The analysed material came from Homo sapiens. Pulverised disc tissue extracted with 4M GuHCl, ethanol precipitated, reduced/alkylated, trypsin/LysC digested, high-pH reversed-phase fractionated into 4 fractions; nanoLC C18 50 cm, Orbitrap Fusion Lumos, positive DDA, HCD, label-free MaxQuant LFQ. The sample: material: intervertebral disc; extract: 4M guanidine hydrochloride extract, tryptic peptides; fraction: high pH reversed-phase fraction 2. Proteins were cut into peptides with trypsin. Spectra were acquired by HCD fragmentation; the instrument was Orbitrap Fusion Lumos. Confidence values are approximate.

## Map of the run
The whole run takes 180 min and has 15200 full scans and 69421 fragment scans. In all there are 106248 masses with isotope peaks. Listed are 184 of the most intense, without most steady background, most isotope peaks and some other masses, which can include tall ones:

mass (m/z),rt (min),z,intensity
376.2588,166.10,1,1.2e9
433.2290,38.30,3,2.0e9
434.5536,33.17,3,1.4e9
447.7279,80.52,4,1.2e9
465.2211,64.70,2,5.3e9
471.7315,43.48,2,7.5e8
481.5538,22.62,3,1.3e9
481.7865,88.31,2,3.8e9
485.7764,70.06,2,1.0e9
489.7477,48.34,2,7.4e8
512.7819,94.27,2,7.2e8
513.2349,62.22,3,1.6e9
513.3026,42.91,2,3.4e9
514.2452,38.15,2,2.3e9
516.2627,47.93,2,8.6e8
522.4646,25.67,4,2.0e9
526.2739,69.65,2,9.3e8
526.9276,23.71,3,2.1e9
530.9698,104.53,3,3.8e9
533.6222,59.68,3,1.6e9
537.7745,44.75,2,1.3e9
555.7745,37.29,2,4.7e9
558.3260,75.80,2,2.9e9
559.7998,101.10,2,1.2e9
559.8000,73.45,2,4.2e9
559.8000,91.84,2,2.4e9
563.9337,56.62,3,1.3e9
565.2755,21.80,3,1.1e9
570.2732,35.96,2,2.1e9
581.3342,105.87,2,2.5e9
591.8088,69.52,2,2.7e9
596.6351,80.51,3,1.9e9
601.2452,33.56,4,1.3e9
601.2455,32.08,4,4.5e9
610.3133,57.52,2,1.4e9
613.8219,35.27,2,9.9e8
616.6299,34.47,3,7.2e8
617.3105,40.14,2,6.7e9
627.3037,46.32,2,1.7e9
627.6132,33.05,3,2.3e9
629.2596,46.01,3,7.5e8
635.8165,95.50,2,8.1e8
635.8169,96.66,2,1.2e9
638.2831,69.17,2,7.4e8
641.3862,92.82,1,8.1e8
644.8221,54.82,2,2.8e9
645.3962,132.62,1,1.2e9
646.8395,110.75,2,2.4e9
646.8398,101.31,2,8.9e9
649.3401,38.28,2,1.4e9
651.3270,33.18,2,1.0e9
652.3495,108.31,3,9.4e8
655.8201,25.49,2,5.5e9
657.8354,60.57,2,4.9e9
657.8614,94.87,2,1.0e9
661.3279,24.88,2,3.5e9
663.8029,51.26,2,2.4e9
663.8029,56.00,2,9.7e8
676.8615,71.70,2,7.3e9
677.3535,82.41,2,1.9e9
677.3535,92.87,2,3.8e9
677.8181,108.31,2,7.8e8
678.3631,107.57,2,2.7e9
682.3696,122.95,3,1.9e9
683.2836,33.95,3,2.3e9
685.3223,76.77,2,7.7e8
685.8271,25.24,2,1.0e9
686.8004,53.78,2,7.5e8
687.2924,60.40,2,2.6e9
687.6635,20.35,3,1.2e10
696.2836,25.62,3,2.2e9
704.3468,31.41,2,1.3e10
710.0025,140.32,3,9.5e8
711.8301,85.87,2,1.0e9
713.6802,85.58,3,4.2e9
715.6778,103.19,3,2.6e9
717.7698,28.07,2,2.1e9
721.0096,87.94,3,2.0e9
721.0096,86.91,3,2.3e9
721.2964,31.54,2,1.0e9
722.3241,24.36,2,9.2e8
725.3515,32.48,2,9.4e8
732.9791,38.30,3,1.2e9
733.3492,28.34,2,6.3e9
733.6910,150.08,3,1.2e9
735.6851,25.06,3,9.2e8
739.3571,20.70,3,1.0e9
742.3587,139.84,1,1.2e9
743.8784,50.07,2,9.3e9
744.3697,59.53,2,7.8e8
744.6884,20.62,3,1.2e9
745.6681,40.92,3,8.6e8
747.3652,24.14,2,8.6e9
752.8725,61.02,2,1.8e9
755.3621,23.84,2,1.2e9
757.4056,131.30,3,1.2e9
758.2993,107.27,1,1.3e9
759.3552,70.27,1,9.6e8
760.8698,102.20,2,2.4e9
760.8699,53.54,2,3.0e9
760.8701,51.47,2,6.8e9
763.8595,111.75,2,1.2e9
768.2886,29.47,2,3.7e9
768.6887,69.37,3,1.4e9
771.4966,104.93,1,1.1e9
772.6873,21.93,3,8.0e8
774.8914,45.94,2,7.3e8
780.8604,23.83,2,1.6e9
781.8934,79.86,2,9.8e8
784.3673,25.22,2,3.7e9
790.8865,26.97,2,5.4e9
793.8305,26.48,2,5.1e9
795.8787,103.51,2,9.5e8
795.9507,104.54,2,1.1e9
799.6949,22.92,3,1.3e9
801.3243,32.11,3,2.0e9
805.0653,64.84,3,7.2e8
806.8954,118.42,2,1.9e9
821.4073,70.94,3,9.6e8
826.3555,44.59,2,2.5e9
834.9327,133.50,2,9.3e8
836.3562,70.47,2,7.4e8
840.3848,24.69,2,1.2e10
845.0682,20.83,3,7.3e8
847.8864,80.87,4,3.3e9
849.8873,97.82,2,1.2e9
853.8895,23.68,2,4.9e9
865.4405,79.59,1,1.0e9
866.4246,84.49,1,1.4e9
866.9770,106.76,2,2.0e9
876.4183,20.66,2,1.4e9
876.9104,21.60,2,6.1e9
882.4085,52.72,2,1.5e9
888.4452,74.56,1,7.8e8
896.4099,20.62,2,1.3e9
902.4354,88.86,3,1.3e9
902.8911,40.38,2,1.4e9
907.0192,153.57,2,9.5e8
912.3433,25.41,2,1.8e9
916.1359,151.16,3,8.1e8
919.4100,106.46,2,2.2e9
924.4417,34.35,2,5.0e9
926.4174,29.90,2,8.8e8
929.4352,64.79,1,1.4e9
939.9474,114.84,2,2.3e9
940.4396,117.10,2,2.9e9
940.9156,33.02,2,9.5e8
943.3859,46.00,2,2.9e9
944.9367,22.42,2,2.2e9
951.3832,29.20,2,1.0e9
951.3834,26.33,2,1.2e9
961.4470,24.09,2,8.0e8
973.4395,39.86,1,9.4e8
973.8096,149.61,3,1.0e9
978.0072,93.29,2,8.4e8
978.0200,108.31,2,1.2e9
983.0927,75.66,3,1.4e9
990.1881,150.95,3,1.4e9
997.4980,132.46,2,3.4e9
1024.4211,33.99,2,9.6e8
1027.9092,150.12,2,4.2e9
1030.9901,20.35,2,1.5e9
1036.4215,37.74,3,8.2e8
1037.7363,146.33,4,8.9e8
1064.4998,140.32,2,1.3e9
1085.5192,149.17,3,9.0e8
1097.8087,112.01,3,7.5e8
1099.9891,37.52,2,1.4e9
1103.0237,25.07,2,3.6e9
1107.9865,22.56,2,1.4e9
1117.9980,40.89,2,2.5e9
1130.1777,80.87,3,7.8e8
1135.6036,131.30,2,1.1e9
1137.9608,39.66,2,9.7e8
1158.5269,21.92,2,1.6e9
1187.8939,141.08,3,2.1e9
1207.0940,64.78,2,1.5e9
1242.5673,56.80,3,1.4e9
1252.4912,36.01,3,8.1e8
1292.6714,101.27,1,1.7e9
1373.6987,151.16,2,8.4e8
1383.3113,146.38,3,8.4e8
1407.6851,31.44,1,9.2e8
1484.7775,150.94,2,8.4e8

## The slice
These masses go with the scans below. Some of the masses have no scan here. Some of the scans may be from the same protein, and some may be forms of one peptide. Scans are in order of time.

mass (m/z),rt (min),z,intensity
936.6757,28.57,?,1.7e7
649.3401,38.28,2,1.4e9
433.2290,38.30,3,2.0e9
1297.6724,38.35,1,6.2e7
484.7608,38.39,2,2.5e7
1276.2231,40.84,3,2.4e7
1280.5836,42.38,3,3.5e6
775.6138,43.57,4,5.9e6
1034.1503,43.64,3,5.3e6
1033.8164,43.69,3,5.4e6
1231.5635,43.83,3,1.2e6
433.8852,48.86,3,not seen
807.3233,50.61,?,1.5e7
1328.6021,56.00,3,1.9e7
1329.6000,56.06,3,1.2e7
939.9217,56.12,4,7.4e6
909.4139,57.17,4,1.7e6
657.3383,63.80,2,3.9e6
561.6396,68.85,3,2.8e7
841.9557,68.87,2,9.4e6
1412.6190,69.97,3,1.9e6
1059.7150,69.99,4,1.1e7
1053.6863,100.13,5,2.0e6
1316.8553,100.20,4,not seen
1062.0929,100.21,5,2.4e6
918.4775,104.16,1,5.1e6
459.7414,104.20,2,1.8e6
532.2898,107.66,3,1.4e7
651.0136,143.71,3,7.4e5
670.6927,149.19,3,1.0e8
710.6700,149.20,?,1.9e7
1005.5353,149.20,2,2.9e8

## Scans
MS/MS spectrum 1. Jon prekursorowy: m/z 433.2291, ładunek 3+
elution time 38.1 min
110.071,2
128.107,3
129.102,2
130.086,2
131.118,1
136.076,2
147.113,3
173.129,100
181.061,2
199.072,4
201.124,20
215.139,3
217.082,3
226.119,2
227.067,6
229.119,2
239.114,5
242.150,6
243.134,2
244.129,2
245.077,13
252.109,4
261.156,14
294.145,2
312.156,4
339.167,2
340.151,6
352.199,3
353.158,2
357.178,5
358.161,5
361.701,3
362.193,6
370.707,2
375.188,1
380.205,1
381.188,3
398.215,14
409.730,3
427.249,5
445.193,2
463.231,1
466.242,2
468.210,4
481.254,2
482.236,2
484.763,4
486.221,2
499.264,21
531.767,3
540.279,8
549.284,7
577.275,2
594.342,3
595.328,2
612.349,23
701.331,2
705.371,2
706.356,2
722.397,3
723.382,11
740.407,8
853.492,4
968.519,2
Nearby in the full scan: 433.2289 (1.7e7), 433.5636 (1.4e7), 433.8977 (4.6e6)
Likeliest peptide: SLEDLQLTHNK (almost certain)
Protein: Lumican (LUM, P51884)
Fragment ions:
147.113  y1
261.156  y2
398.215  y3
499.264  y4
612.349  y5
740.407  y6
370.707  y6(2+)
853.492  y7
427.249  y7(2+)
968.519  y8
484.763  y8(2+)
549.284  y9(2+)
201.124  b2
445.193  b4
129.102  y1-H2O
130.086  y1-NH3
244.129  y2-NH3
380.205  y3-H2O
381.188  y3-NH3
481.254  y4-H2O
482.236  y4-NH3
594.342  y5-H2O
722.397  y6-H2O
723.382  y6-NH3
361.701  y6-H2O(2+)
362.193  y6-NH3(2+)
540.279  y9-H2O(2+)
312.156  b3-H2O
173.129  a2
215.139  internal LT
217.082  internal ED-CO
227.067  internal ED-H2O
229.119  internal DL
239.114  internal TH
242.150  internal LQ
243.134  internal LE
245.077  internal ED
252.109  internal HN
340.151  internal LED-H2O
352.199  internal LTH
353.158  internal THN
357.178  internal DLQ
358.161  internal LED
466.242  internal LTHN
486.221  internal EDLQ
110.071  H immonium

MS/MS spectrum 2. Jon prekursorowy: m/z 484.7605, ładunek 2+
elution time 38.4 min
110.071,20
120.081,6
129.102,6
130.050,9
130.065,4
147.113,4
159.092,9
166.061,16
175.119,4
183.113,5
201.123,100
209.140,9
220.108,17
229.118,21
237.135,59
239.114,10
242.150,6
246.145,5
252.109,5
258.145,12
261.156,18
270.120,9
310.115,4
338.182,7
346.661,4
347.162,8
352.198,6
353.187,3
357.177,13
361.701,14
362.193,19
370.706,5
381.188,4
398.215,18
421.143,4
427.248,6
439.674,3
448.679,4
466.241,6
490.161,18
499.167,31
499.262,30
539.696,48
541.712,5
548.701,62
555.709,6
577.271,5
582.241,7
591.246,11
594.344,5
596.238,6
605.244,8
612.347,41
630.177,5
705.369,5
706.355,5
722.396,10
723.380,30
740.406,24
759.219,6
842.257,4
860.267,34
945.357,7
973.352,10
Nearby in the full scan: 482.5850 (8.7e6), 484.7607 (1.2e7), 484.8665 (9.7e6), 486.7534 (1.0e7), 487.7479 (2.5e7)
Relative to scan 1, this peptide measures about 329.16 Da lighter. Recurring here: that scan's y1, y2, y3, y4, y5, y6, y6(2+) and y7(2+).
Likeliest peptide: DLQLTHNK (almost certain)
Protein: Lumican (LUM, P51884)
Fragment ions:
147.113  y1
261.156  y2
398.215  y3
499.262  y4
612.347  y5
740.406  y6
370.706  y6(2+)
427.248  y7(2+)
229.118  b2
357.177  b3
129.102  y1-H2O
381.188  y3-NH3
722.396  y6-H2O
723.380  y6-NH3
361.701  y6-H2O(2+)
362.193  y6-NH3(2+)
201.123  a2
239.114  internal TH
242.150  internal LQ
252.109  internal HN
352.198  internal LTH
466.241  internal LTHN
110.071  H immonium

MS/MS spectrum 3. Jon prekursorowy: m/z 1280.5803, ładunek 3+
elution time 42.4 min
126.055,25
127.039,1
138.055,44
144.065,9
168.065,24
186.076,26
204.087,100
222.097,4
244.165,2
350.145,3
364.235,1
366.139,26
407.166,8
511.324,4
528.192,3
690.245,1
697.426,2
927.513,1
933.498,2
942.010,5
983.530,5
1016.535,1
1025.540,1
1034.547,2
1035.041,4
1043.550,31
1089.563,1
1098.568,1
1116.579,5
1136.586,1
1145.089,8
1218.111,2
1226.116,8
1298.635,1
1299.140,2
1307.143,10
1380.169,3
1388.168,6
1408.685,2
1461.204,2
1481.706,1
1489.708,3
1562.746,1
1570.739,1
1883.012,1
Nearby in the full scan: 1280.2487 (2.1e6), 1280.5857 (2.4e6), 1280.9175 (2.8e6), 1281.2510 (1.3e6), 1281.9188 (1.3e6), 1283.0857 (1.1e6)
Likeliest peptide: LHINHNNLTESVGPLPK, glycosylated (about 1956 Da of glycan, composition uncertain), taking the precursor as the M+1 isotope peak (highly likely)
Protein: Lumican (LUM, P51884)
Fragment ions:
244.165  y2
511.324  y5
697.426  y7
927.513  y9
364.235  b3
138.055  HexNAc fragment
144.065  HexNAc fragment
168.065  HexNAc-2H2O
186.076  HexNAc-H2O
204.087  HexNAc
366.139  HexHexNAc
528.192  Hex2HexNAc
942.010  Y0(2+)
1043.550  Y1(2+)
1116.579  Y1+Fuc(2+)
1145.089  Y2(2+)
1218.111  Y2+Fuc(2+)
1226.116  Y3(2+)
1307.143  Y4(2+)
1388.168  Y5(2+)
1883.012  Y0

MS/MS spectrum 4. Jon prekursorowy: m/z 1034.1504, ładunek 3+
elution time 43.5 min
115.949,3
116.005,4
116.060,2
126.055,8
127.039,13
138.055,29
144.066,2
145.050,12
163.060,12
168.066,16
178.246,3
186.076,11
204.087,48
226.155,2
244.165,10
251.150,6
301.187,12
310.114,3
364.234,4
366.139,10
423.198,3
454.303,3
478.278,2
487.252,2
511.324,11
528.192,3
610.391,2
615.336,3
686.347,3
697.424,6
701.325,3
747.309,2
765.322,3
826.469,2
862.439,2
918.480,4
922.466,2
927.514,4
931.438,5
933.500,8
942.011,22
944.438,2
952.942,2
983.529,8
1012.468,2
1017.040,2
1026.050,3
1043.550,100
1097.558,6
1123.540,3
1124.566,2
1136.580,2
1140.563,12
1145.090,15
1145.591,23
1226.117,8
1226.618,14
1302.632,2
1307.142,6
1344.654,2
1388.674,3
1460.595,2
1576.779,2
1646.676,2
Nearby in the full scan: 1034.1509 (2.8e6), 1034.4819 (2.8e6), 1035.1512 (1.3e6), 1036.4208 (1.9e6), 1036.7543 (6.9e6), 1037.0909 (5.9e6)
Likeliest peptide: LHINHNN(HexNAc2Hex5)LTESVGPLPK as its M+1 isotope (highly likely)
Protein: Lumican (LUM, P51884)
Fragment ions:
244.165  y2
454.303  y4
511.324  y5
610.391  y6
697.424  y7
826.469  y8
927.514  y9
251.150  b2
364.234  b3
478.278  b4
615.336  b5
226.155  y2-H2O
138.055  HexNAc fragment
144.066  HexNAc fragment
168.066  HexNAc-2H2O
186.076  HexNAc-H2O
204.087  HexNAc
366.139  HexHexNAc
528.192  Hex2HexNAc
942.011  Y0(2+)
1043.550  Y1(2+)
1145.090  Y2(2+)
1226.117  Y3(2+)
1307.142  Y4(2+)
1145.591  Y2(2+) iso1
1226.618  Y3(2+) iso1

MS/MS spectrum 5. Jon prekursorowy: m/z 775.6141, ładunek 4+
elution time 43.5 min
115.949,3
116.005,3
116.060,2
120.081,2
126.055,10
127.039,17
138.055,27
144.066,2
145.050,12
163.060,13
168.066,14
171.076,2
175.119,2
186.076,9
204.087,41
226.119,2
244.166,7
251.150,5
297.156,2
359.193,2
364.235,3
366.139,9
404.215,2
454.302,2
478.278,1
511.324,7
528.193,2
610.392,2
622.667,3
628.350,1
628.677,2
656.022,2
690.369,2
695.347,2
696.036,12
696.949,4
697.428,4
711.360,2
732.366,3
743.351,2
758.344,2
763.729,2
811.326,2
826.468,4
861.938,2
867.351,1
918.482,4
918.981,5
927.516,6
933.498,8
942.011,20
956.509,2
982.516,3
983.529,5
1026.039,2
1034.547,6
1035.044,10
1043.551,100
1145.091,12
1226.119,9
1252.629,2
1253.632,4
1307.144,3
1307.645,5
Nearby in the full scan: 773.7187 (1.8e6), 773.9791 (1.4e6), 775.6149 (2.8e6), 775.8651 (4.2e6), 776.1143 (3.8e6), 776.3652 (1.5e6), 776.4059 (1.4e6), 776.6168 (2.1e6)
Likeliest peptide: LHINHNN(HexNAc2Hex5)LTESVGPLPK (highly likely)
Protein: Lumican (LUM, P51884)
Fragment ions:
244.166  y2
454.302  y4
511.324  y5
610.392  y6
697.428  y7
826.468  y8
927.516  y9
251.150  b2
364.235  b3
478.278  b4
956.509  b8
138.055  HexNAc fragment
144.066  HexNAc fragment
168.066  HexNAc-2H2O
186.076  HexNAc-H2O
204.087  HexNAc
366.139  HexHexNAc
528.193  Hex2HexNAc
696.036  Y1(3+)
763.729  Y2(3+)
942.011  Y0(2+)
1043.551  Y1(2+)
1145.091  Y2(2+)
1226.119  Y3(2+)
1307.144  Y4(2+)
1307.645  Y4(2+) iso1

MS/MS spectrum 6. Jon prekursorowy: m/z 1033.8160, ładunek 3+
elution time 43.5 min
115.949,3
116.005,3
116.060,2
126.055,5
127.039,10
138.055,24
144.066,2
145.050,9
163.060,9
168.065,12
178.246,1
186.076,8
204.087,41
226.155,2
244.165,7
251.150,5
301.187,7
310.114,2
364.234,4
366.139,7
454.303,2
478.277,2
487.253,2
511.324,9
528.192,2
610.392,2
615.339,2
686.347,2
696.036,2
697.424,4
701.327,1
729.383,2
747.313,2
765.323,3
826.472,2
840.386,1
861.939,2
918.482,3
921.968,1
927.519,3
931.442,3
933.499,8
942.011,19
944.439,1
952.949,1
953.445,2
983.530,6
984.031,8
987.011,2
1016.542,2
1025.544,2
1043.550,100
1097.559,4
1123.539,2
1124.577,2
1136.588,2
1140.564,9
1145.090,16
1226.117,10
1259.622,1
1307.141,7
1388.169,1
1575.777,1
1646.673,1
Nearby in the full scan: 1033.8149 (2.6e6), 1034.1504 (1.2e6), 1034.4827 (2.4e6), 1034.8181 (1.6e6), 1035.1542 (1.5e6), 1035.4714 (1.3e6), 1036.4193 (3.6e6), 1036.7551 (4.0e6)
Likeliest peptide: LHINHNN(HexNAc2Hex5)LTESVGPLPK (highly likely)
Protein: Lumican (LUM, P51884)
Fragment ions:
244.165  y2
454.303  y4
511.324  y5
610.392  y6
697.424  y7
826.472  y8
927.519  y9
251.150  b2
364.234  b3
478.277  b4
615.339  b5
729.383  b6
226.155  y2-H2O
138.055  HexNAc fragment
144.066  HexNAc fragment
168.065  HexNAc-2H2O
186.076  HexNAc-H2O
204.087  HexNAc
366.139  HexHexNAc
528.192  Hex2HexNAc
696.036  Y1(3+)
942.011  Y0(2+)
1043.550  Y1(2+)
1145.090  Y2(2+)
1226.117  Y3(2+)
1307.141  Y4(2+)
1388.169  Y5(2+)

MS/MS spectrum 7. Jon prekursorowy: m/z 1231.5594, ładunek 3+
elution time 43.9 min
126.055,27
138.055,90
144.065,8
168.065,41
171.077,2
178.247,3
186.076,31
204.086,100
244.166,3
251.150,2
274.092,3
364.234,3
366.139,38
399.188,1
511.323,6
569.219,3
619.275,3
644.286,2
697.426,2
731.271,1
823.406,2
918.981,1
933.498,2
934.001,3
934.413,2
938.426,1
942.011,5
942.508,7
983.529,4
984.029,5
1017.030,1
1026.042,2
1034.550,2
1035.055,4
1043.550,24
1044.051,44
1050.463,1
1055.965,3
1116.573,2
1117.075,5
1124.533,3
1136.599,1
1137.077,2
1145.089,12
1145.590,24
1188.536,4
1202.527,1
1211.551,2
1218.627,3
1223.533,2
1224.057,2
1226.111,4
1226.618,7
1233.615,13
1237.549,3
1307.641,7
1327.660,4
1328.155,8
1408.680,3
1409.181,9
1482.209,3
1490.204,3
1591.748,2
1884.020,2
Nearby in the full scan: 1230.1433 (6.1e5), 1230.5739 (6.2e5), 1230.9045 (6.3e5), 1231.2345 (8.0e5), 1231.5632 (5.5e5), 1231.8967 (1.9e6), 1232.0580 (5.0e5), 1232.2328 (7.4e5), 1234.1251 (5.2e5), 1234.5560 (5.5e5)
Likeliest peptide: LHINHNN(HexNAc5Hex4Fuc1)LTESVGPLPK (highly likely)
Protein: Lumican (LUM, P51884)
Fragment ions:
244.166  y2
511.323  y5
697.426  y7
251.150  b2
364.234  b3
138.055  HexNAc fragment
144.065  HexNAc fragment
168.065  HexNAc-2H2O
186.076  HexNAc-H2O
204.086  HexNAc
366.139  HexHexNAc
942.011  Y0(2+)
1043.550  Y1(2+)
1116.573  Y1+Fuc(2+)
1145.089  Y2(2+)
1226.111  Y3(2+)
942.508  Y0(2+) iso1
1044.051  Y1(2+) iso1
1117.075  Y1+Fuc(2+) iso1
1145.590  Y2(2+) iso1
1226.618  Y3(2+) iso1

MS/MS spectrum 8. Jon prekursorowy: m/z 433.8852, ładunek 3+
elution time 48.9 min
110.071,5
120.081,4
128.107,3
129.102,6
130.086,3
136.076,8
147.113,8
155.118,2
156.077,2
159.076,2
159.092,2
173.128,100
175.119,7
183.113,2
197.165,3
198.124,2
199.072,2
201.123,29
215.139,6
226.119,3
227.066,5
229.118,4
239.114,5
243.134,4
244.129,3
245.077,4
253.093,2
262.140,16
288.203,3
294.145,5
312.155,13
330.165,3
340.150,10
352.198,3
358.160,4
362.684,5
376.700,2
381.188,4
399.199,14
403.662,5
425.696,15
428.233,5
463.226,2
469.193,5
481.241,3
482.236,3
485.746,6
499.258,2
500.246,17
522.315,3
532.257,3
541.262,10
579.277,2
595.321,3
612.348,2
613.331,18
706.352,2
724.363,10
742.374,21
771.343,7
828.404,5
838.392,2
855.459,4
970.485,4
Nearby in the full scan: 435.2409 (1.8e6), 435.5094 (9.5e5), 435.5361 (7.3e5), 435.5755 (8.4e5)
Relative to scan 1, this peptide measures about 1.97 Da heavier. Shared peaks include scan 1's b2 and y1. Shifted by that mass, divided by the ion's charge: that scan's y6 to 742.374, y7 to 855.459, y7(2+) to 428.233, y8 to 970.485, y8(2+) to 485.746.
Likeliest peptide: SLEDLQ(deam)LTHN(deam)K (almost certain)
Protein: Lumican (LUM, P51884)
Fragment ions:
147.113  y1
262.140  y2
399.199  y3
500.246  y4
613.331  y5
742.374  y6
855.459  y7
428.233  y7(2+)
970.485  y8
485.746  y8(2+)
201.123  b2
330.165  b3
129.102  y1-H2O
130.086  y1-NH3
244.129  y2-H2O
381.188  y3-H2O
482.236  y4-H2O
595.321  y5-H2O
724.363  y6-H2O
362.684  y6-H2O(2+)
541.262  y9-H2O(2+)
183.113  b2-H2O
312.155  b3-H2O
173.128  a2
215.139  internal LT
227.066  internal ED-H2O
229.118  internal DL
239.114  internal TH
243.134  internal LE
245.077  internal ED
253.093  internal HN(deam)
340.150  internal LED-H2O
352.198  internal LTH
358.160  internal LED
481.241  internal Q(deam)LTH
110.071  H immonium

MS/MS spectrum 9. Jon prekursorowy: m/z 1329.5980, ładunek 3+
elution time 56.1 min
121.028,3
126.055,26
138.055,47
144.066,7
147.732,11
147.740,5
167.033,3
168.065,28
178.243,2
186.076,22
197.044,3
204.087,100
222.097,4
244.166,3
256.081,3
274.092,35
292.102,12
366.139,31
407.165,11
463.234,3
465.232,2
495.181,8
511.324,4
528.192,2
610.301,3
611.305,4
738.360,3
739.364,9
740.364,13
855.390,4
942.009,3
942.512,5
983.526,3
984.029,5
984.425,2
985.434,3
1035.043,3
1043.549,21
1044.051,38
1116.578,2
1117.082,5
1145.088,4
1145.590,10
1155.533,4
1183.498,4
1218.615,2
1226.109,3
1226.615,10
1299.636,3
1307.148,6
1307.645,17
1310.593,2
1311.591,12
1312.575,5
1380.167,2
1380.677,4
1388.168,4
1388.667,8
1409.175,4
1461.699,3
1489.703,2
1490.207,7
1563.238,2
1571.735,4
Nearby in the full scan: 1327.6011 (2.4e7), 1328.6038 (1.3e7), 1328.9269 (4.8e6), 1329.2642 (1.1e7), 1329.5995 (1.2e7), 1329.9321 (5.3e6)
Likeliest peptide: unknown

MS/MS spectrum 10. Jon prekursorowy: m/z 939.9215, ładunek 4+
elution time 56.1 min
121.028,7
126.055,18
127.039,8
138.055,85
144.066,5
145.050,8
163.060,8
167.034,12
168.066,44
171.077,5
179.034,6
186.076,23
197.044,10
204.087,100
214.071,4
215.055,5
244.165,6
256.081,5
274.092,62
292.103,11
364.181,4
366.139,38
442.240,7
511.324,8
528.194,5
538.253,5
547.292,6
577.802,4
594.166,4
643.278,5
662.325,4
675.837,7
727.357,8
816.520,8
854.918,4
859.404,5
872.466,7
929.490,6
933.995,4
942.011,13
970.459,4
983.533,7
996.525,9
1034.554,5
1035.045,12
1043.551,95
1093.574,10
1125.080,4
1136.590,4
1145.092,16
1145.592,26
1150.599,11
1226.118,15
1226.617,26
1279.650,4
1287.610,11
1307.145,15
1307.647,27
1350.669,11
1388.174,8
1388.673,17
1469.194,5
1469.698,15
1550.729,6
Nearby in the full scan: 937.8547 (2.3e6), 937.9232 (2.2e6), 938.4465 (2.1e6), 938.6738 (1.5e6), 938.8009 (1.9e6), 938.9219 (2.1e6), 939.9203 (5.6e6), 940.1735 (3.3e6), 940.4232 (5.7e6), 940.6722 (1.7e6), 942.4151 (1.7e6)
Likeliest peptide: no reliable match

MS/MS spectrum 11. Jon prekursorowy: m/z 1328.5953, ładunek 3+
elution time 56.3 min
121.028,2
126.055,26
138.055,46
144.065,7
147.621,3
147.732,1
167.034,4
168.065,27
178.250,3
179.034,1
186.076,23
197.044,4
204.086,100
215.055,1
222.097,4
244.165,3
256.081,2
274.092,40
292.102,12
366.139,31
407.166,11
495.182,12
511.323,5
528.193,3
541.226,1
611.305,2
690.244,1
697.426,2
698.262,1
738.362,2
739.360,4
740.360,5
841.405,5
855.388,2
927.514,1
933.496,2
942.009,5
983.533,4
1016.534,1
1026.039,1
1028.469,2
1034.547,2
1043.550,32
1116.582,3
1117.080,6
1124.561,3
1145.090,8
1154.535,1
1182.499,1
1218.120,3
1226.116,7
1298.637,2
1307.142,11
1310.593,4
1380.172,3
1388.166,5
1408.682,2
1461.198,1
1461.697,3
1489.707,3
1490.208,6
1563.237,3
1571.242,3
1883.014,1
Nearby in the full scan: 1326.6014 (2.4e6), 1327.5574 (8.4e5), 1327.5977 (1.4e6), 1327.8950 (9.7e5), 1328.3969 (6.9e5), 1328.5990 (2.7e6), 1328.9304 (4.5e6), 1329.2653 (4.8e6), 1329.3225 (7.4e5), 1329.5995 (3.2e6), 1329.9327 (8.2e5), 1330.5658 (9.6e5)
Likeliest peptide: LHINHNN(HexNAc5Hex4Fuc1NeuAc1)LTESVGPLPK (highly likely)
Protein: Lumican (LUM, P51884)
Fragment ions:
244.165  y2
511.323  y5
697.426  y7
927.514  y9
138.055  HexNAc fragment
144.065  HexNAc fragment
168.065  HexNAc-2H2O
186.076  HexNAc-H2O
204.086  HexNAc
274.092  NeuAc-H2O
292.102  NeuAc
366.139  HexHexNAc
528.193  Hex2HexNAc
942.009  Y0(2+)
1043.550  Y1(2+)
1116.582  Y1+Fuc(2+)
1145.090  Y2(2+)
1218.120  Y2+Fuc(2+)
1226.116  Y3(2+)
1307.142  Y4(2+)
1388.166  Y5(2+)
1883.014  Y0
1117.080  Y1+Fuc(2+) iso1

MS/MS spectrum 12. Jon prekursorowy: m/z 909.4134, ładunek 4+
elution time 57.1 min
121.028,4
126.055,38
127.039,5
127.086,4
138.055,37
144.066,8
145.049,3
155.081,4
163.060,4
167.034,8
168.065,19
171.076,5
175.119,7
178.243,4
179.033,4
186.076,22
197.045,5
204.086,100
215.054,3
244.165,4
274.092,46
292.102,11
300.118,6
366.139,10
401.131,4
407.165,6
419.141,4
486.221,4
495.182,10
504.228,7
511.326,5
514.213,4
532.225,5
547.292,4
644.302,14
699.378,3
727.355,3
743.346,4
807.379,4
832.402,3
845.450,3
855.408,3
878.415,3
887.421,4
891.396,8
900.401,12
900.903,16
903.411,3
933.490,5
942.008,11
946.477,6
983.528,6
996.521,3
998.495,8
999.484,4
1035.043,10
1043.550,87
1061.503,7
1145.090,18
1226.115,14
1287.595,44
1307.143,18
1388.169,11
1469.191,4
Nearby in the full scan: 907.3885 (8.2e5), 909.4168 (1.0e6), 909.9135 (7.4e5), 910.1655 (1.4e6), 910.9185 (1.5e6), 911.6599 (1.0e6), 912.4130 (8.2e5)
Likeliest peptide: not identified

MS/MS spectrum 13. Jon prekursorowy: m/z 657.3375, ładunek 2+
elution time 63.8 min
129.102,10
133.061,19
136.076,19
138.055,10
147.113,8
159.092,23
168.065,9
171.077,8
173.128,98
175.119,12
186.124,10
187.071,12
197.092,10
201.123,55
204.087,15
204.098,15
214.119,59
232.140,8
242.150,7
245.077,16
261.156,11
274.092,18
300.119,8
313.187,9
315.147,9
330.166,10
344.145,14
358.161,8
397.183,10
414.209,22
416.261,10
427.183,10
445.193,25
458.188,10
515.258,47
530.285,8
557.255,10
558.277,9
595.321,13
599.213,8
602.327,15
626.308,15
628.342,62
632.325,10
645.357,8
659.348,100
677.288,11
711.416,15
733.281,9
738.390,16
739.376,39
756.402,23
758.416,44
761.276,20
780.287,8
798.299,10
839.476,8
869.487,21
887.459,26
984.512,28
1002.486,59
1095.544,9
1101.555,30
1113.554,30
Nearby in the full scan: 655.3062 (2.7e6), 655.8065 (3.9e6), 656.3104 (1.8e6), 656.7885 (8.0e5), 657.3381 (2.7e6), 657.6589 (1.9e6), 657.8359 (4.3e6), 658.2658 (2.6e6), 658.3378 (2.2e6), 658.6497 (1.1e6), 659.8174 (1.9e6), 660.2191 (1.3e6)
Against scan 1, the neutral mass is about 15.99 Da heavier. Recurring here: that scan's b2, b4, y1 and y2. Moved by the same mass: scan 1's y3 to 414.209, y4 to 515.258, y5 to 628.342, y6 to 756.402, y7 to 869.487.
Likeliest peptide: SLEDLQLTH(ox)NK (highly likely)
Protein: Lumican (LUM, P51884)
Fragment ions:
147.113  y1
261.156  y2
414.209  y3
515.258  y4
628.342  y5
756.402  y6
869.487  y7
984.512  y8
1113.554  y9
201.123  b2
330.166  b3
445.193  b4
558.277  b5
129.102  y1-H2O
397.183  y3-NH3
738.390  y6-H2O
739.376  y6-NH3
1095.544  y9-H2O
427.183  b4-H2O
173.128  a2
530.285  a5
242.150  internal LQ
245.077  internal ED
358.161  internal LED

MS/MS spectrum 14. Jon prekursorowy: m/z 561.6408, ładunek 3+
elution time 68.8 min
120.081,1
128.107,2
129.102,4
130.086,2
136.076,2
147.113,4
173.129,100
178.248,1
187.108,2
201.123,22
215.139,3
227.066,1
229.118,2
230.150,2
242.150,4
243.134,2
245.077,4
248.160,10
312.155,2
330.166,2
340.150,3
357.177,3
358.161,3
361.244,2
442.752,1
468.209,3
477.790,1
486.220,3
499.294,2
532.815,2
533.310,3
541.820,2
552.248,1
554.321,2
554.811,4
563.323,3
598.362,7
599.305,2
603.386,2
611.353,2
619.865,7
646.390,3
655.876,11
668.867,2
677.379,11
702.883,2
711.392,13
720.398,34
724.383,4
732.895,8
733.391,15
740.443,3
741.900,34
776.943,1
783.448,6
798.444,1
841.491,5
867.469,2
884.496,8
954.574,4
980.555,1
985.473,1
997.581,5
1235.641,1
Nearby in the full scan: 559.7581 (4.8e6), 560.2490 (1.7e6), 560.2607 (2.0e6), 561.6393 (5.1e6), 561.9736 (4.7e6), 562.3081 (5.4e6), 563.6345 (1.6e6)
Relative to scan 1, this peptide measures about 385.24 Da heavier. Shared peaks include scan 1's b2 and y1. Moved by the same mass, divided by the ion's charge: scan 1's y2 to 646.390 (y5 here), y3 to 783.448 (y6 here), y4 to 884.496 (y7 here), y5 to 997.581 (y8 here), y6(2+) to 563.323 (y9(2+) here).
Likeliest peptide: SLEDLQLTHNK(carb)ITK (highly likely)
Protein: Lumican (LUM, P51884)
Fragment ions:
147.113  y1
248.160  y2
361.244  y3
646.390  y5
783.448  y6
884.496  y7
442.752  y7(2+)
997.581  y8
499.294  y8(2+)
563.323  y9(2+)
619.865  y10(2+)
677.379  y11(2+)
741.900  y12(2+)
798.444  y13(2+)
201.123  b2
330.166  b3
129.102  y1-H2O
130.086  y1-NH3
230.150  y2-H2O
867.469  y7-NH3
980.555  y8-NH3
554.321  y9-H2O(2+)
554.811  y9-NH3(2+)
611.353  y10-NH3(2+)
668.867  y11-NH3(2+)
732.895  y12-H2O(2+)
733.391  y12-NH3(2+)
312.155  b3-H2O
173.129  a2
215.139  internal LT
227.066  internal ED-H2O
229.118  internal DL
242.150  internal LQ
243.134  internal LE
245.077  internal ED
340.150  internal LED-H2O
357.177  internal DLQ
358.161  internal LED
486.220  internal EDLQ

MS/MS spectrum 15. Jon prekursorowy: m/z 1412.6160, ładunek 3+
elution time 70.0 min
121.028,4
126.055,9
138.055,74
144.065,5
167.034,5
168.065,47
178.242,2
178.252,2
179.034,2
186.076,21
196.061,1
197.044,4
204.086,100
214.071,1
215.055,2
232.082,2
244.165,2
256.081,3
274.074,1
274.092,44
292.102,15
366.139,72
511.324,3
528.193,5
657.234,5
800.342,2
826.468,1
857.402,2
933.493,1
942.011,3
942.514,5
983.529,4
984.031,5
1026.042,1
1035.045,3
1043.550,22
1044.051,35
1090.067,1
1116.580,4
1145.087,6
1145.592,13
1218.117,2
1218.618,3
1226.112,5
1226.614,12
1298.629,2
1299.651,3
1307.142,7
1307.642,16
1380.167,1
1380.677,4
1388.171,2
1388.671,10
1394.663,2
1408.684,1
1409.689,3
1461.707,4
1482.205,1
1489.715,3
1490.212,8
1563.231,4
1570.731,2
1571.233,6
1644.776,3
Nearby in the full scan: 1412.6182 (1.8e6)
Likeliest peptide: none found

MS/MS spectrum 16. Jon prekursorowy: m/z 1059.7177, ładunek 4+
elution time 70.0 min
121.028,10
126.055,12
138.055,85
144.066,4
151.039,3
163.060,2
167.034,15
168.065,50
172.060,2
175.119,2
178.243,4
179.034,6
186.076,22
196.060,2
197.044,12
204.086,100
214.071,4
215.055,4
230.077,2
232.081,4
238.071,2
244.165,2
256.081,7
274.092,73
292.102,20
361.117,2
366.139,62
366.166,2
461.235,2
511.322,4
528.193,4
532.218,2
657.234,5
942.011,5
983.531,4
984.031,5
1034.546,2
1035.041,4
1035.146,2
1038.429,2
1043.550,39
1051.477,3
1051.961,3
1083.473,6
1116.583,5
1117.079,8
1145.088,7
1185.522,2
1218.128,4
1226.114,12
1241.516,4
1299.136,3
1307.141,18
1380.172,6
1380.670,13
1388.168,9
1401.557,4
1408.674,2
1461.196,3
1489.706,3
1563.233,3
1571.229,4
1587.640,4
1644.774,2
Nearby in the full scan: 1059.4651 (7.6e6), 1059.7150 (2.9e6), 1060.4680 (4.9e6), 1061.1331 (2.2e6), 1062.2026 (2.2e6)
Likeliest peptide: no reliable match

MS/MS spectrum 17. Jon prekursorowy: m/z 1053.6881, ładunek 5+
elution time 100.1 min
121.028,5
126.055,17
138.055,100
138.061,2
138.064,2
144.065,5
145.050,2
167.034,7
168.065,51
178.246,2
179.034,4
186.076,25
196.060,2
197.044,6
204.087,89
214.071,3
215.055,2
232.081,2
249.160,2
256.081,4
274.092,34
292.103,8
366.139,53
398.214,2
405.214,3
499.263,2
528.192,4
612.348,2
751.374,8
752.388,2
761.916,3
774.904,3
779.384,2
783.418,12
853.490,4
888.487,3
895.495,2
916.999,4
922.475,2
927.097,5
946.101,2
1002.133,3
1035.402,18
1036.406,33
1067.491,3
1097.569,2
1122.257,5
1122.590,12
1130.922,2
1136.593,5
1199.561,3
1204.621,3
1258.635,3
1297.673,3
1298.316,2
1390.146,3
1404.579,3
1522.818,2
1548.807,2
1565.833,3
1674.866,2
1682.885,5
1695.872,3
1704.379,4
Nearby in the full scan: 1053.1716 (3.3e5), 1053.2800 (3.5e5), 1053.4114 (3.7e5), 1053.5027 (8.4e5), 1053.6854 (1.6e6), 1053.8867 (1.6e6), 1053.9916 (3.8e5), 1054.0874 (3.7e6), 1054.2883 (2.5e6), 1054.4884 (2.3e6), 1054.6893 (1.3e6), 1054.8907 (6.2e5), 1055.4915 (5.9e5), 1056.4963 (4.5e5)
Likeliest peptide: none found

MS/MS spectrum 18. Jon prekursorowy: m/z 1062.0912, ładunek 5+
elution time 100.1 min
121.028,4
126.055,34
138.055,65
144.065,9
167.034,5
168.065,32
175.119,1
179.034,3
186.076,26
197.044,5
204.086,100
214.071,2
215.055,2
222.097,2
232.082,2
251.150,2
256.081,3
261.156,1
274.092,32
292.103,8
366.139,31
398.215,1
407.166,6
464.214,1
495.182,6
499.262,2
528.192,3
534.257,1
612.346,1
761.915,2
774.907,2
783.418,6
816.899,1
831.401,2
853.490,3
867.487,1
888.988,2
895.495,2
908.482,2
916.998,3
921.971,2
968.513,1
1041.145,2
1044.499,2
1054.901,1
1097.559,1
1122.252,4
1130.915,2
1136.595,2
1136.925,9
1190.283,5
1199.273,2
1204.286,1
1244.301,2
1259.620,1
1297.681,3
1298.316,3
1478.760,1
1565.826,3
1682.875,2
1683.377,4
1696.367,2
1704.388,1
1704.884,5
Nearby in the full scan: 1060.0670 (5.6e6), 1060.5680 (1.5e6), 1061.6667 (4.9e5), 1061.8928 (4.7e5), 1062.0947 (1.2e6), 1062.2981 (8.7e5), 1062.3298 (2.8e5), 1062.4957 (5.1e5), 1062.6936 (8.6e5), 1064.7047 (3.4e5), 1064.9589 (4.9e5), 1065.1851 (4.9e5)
Likeliest peptide: unassigned

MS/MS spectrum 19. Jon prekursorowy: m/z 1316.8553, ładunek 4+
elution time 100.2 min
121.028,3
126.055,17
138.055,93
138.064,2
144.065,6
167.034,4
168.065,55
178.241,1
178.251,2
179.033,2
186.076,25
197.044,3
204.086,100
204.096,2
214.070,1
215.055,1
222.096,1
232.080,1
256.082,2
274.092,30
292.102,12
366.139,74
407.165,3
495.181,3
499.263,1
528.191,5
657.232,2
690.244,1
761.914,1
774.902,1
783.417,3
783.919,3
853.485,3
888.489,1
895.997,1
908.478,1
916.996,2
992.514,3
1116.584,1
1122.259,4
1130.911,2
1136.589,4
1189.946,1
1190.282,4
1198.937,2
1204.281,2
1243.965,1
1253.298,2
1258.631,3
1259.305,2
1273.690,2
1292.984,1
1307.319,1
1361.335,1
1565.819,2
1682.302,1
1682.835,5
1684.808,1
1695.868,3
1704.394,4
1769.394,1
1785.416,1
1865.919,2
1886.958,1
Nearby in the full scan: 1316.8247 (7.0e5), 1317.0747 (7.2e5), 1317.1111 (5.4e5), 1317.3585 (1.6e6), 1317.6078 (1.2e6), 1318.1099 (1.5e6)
Likeliest peptide: not identified

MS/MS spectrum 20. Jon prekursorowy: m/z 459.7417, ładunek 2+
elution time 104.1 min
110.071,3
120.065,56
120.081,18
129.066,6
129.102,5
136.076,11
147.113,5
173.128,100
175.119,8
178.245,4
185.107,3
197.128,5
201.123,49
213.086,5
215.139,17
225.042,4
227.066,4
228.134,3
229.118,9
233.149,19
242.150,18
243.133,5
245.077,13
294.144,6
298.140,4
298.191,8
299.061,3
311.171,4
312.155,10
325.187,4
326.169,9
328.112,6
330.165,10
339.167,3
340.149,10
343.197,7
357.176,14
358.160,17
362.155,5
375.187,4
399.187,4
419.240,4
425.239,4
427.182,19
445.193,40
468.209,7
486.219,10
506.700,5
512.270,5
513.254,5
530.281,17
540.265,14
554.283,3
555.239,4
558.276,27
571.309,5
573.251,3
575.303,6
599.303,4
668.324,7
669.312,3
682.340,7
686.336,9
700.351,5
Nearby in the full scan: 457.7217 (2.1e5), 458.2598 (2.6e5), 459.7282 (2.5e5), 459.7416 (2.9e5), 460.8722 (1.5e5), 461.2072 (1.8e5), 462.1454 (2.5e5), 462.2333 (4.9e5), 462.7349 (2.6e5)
Relative to scan 1, the neutral mass is about 379.20 Da lighter. The peaks in common include that scan's b2 and b4. Moved by the same mass: that scan's y4 to 120.065 (y1 here), y5 to 233.149 (y2 here).
Likeliest peptide: SLEDLQLT (almost certain)
Protein: Lumican (LUM, P51884)
Fragment ions:
120.065  y1
233.149  y2
201.123  b2
330.165  b3
445.193  b4
558.276  b5
686.336  b6
215.139  y2-H2O
343.197  y3-H2O
571.309  y5-H2O
700.351  y6-H2O
312.155  b3-H2O
427.182  b4-H2O
540.265  b5-H2O
668.324  b6-H2O
669.312  b6-NH3
173.128  a2
530.281  a5
227.066  internal ED-H2O
229.118  internal DL
242.150  internal LQ
243.133  internal LE
245.077  internal ED
340.149  internal LED-H2O
357.176  internal DLQ
358.160  internal LED
486.219  internal EDLQ

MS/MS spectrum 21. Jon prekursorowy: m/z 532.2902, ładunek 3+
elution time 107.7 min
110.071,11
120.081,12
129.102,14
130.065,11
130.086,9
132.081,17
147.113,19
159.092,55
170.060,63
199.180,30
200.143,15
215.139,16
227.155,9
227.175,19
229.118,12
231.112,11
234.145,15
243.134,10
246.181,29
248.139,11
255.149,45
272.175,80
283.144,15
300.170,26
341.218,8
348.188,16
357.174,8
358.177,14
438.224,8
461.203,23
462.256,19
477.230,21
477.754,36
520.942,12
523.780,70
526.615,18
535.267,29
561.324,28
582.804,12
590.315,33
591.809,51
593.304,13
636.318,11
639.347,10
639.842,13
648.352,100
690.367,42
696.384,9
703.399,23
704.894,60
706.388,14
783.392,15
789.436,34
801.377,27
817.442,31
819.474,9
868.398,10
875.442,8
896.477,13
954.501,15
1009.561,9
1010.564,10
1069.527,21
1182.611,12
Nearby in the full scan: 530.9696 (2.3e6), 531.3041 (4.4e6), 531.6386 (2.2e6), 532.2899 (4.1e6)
Likeliest peptide: WLILDHNLLENSK (almost certain)
Protein: Lumican (LUM, P51884)
Fragment ions:
147.113  y1
234.145  y2
348.188  y3
477.230  y4
590.315  y5
703.399  y6
817.442  y7
954.501  y8
477.754  y8(2+)
1069.527  y9
535.267  y9(2+)
1182.611  y10
591.809  y10(2+)
648.352  y11(2+)
704.894  y12(2+)
300.170  b2
129.102  y1-H2O
130.086  y1-NH3
582.804  y10-H2O(2+)
639.347  y11-H2O(2+)
639.842  y11-NH3(2+)
696.384  y12-NH3(2+)
875.442  b7-NH3
438.224  b7-NH3(2+)
272.175  a2
526.615  prec-NH3(3+)
199.180  internal LI-CO
215.139  internal LE-CO
227.175  internal LI
229.118  internal LD
243.134  internal LE
341.218  internal NLL
357.174  internal LEN
110.071  H immonium
159.092  W immonium

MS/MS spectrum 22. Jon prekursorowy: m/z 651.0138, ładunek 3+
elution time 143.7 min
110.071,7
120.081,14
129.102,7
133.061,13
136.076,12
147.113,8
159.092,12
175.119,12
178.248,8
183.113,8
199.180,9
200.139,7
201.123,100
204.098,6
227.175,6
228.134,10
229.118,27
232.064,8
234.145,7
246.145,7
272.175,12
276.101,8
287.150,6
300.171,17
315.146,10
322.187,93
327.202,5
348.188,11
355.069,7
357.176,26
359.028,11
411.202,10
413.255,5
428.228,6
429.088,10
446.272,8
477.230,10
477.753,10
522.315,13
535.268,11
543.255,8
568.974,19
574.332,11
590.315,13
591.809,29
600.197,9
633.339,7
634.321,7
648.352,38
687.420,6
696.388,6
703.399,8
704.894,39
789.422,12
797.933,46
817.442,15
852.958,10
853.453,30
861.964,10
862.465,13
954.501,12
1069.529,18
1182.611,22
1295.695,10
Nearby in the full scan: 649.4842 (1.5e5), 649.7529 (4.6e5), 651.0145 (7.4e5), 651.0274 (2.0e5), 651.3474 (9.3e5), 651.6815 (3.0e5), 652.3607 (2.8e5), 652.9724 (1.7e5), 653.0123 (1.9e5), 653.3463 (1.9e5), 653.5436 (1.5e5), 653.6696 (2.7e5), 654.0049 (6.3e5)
Compared with scan 21, this peptide measures about 356.17 Da heavier. Shared peaks include scan 21's y8, y8(2+), y9, y9(2+), y10, y10(2+), y11(2+) and y12(2+).
Likeliest peptide: DLQWLILDHNLLENSK (almost certain)
Protein: Lumican (LUM, P51884)
Fragment ions:
147.113  y1
234.145  y2
348.188  y3
477.230  y4
590.315  y5
703.399  y6
817.442  y7
954.501  y8
477.753  y8(2+)
1069.529  y9
535.268  y9(2+)
1182.611  y10
591.809  y10(2+)
1295.695  y11
648.352  y11(2+)
704.894  y12(2+)
797.933  y13(2+)
861.964  y14(2+)
229.118  b2
357.176  b3
543.255  b4
129.102  y1-H2O
287.150  y5-NH3(2+)
789.422  y13-NH3(2+)
852.958  y14-H2O(2+)
853.453  y14-NH3(2+)
201.123  a2
199.180  internal LI-CO
200.139  internal NL-CO
227.175  internal LI
228.134  internal NL
272.175  internal WL-CO
300.171  internal WL
315.146  internal QW
413.255  internal WLI
428.228  internal LQW
110.071  H immonium
159.092  W immonium
862.465  y14(2+) iso1

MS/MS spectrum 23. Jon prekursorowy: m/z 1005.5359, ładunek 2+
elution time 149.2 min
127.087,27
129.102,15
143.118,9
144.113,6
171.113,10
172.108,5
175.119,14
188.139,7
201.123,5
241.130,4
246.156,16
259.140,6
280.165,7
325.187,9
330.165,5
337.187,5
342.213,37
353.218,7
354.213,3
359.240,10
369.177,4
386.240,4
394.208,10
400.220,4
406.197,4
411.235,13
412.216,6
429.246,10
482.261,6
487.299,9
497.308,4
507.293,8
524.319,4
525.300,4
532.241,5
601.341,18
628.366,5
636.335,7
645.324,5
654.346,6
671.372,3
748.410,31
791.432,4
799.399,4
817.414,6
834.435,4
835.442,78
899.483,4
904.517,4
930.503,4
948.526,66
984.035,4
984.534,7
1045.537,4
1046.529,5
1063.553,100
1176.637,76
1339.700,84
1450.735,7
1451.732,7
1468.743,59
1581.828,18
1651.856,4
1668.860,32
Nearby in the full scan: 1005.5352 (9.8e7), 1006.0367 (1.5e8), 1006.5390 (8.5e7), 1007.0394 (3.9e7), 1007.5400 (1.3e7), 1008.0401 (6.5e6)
Likeliest peptide: GLK(carb)SLEYLDLSFNQIAR (highly likely)
Protein: Lumican (LUM, P51884)
Fragment ions:
175.119  y1
246.156  y2
359.240  y3
487.299  y4
601.341  y5
748.410  y6
835.442  y7
948.526  y8
1063.553  y9
1176.637  y10
1339.700  y11
1468.743  y12
1581.828  y13
1668.860  y14
171.113  b2
342.213  b3
429.246  b4
671.372  b6
834.435  b7
1046.529  y9-NH3
1450.735  y12-H2O
325.187  b3-NH3
411.235  b4-H2O
412.216  b4-NH3
524.319  b5-H2O
525.300  b5-NH3
654.346  b6-NH3
817.414  b7-NH3
143.118  a2
201.123  internal SL
241.130  internal K(carb)S-H2O
259.140  internal K(carb)S
330.165  internal SLE
406.197  internal LEY
1451.732  y12-H2O iso1

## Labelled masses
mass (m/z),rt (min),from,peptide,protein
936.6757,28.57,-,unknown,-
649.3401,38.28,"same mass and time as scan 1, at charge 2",SLEDLQLTHNK,LUM
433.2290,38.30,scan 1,SLEDLQLTHNK,LUM
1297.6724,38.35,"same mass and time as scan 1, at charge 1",SLEDLQLTHNK,LUM
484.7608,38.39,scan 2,DLQLTHNK,LUM
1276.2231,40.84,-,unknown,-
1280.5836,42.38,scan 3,"LHINHNNLTESVGPLPK with an N-glycan of about 1956 Da, composition not settled, taking the precursor as the M+1 isotope peak",LUM
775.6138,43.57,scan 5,LHINHNN(HexNAc2Hex5)LTESVGPLPK,LUM
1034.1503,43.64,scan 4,LHINHNN(HexNAc2Hex5)LTESVGPLPK as its M+1 isotope,LUM
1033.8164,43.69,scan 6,LHINHNN(HexNAc2Hex5)LTESVGPLPK,LUM
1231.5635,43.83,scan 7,LHINHNN(HexNAc5Hex4Fuc1)LTESVGPLPK,LUM
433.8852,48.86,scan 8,SLEDLQ(deam)LTHN(deam)K,LUM
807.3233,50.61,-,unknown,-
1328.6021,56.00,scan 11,LHINHNN(HexNAc5Hex4Fuc1NeuAc1)LTESVGPLPK,LUM
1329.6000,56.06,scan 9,unknown,-
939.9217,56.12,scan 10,unknown,-
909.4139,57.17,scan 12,unknown,-
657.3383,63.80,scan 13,SLEDLQLTH(ox)NK,LUM
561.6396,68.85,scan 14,SLEDLQLTHNK(carb)ITK,LUM
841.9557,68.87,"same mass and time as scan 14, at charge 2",SLEDLQLTHNK(carb)ITK,LUM
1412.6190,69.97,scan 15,unknown,-
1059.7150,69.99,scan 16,unknown,-
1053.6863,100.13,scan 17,unknown,-
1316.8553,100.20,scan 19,unknown,-
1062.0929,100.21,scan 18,unknown,-
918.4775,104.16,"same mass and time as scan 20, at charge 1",SLEDLQLT,LUM
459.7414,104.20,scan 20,SLEDLQLT,LUM
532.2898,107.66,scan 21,WLILDHNLLENSK,LUM
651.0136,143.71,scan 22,DLQWLILDHNLLENSK,LUM
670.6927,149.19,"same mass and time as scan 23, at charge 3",GLK(carb)SLEYLDLSFNQIAR,LUM
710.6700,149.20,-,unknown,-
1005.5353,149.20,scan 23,GLK(carb)SLEYLDLSFNQIAR,LUM

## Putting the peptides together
- Scans 1, 2, 3, 4, 5, 6, 7, 8, 11, 13, 14, 20, 21, 22 and 23: 8 peptides of Lumican (LUM, P51884). These scans cover residues 91-106, 121-151 and 182-198 of its 338 residues.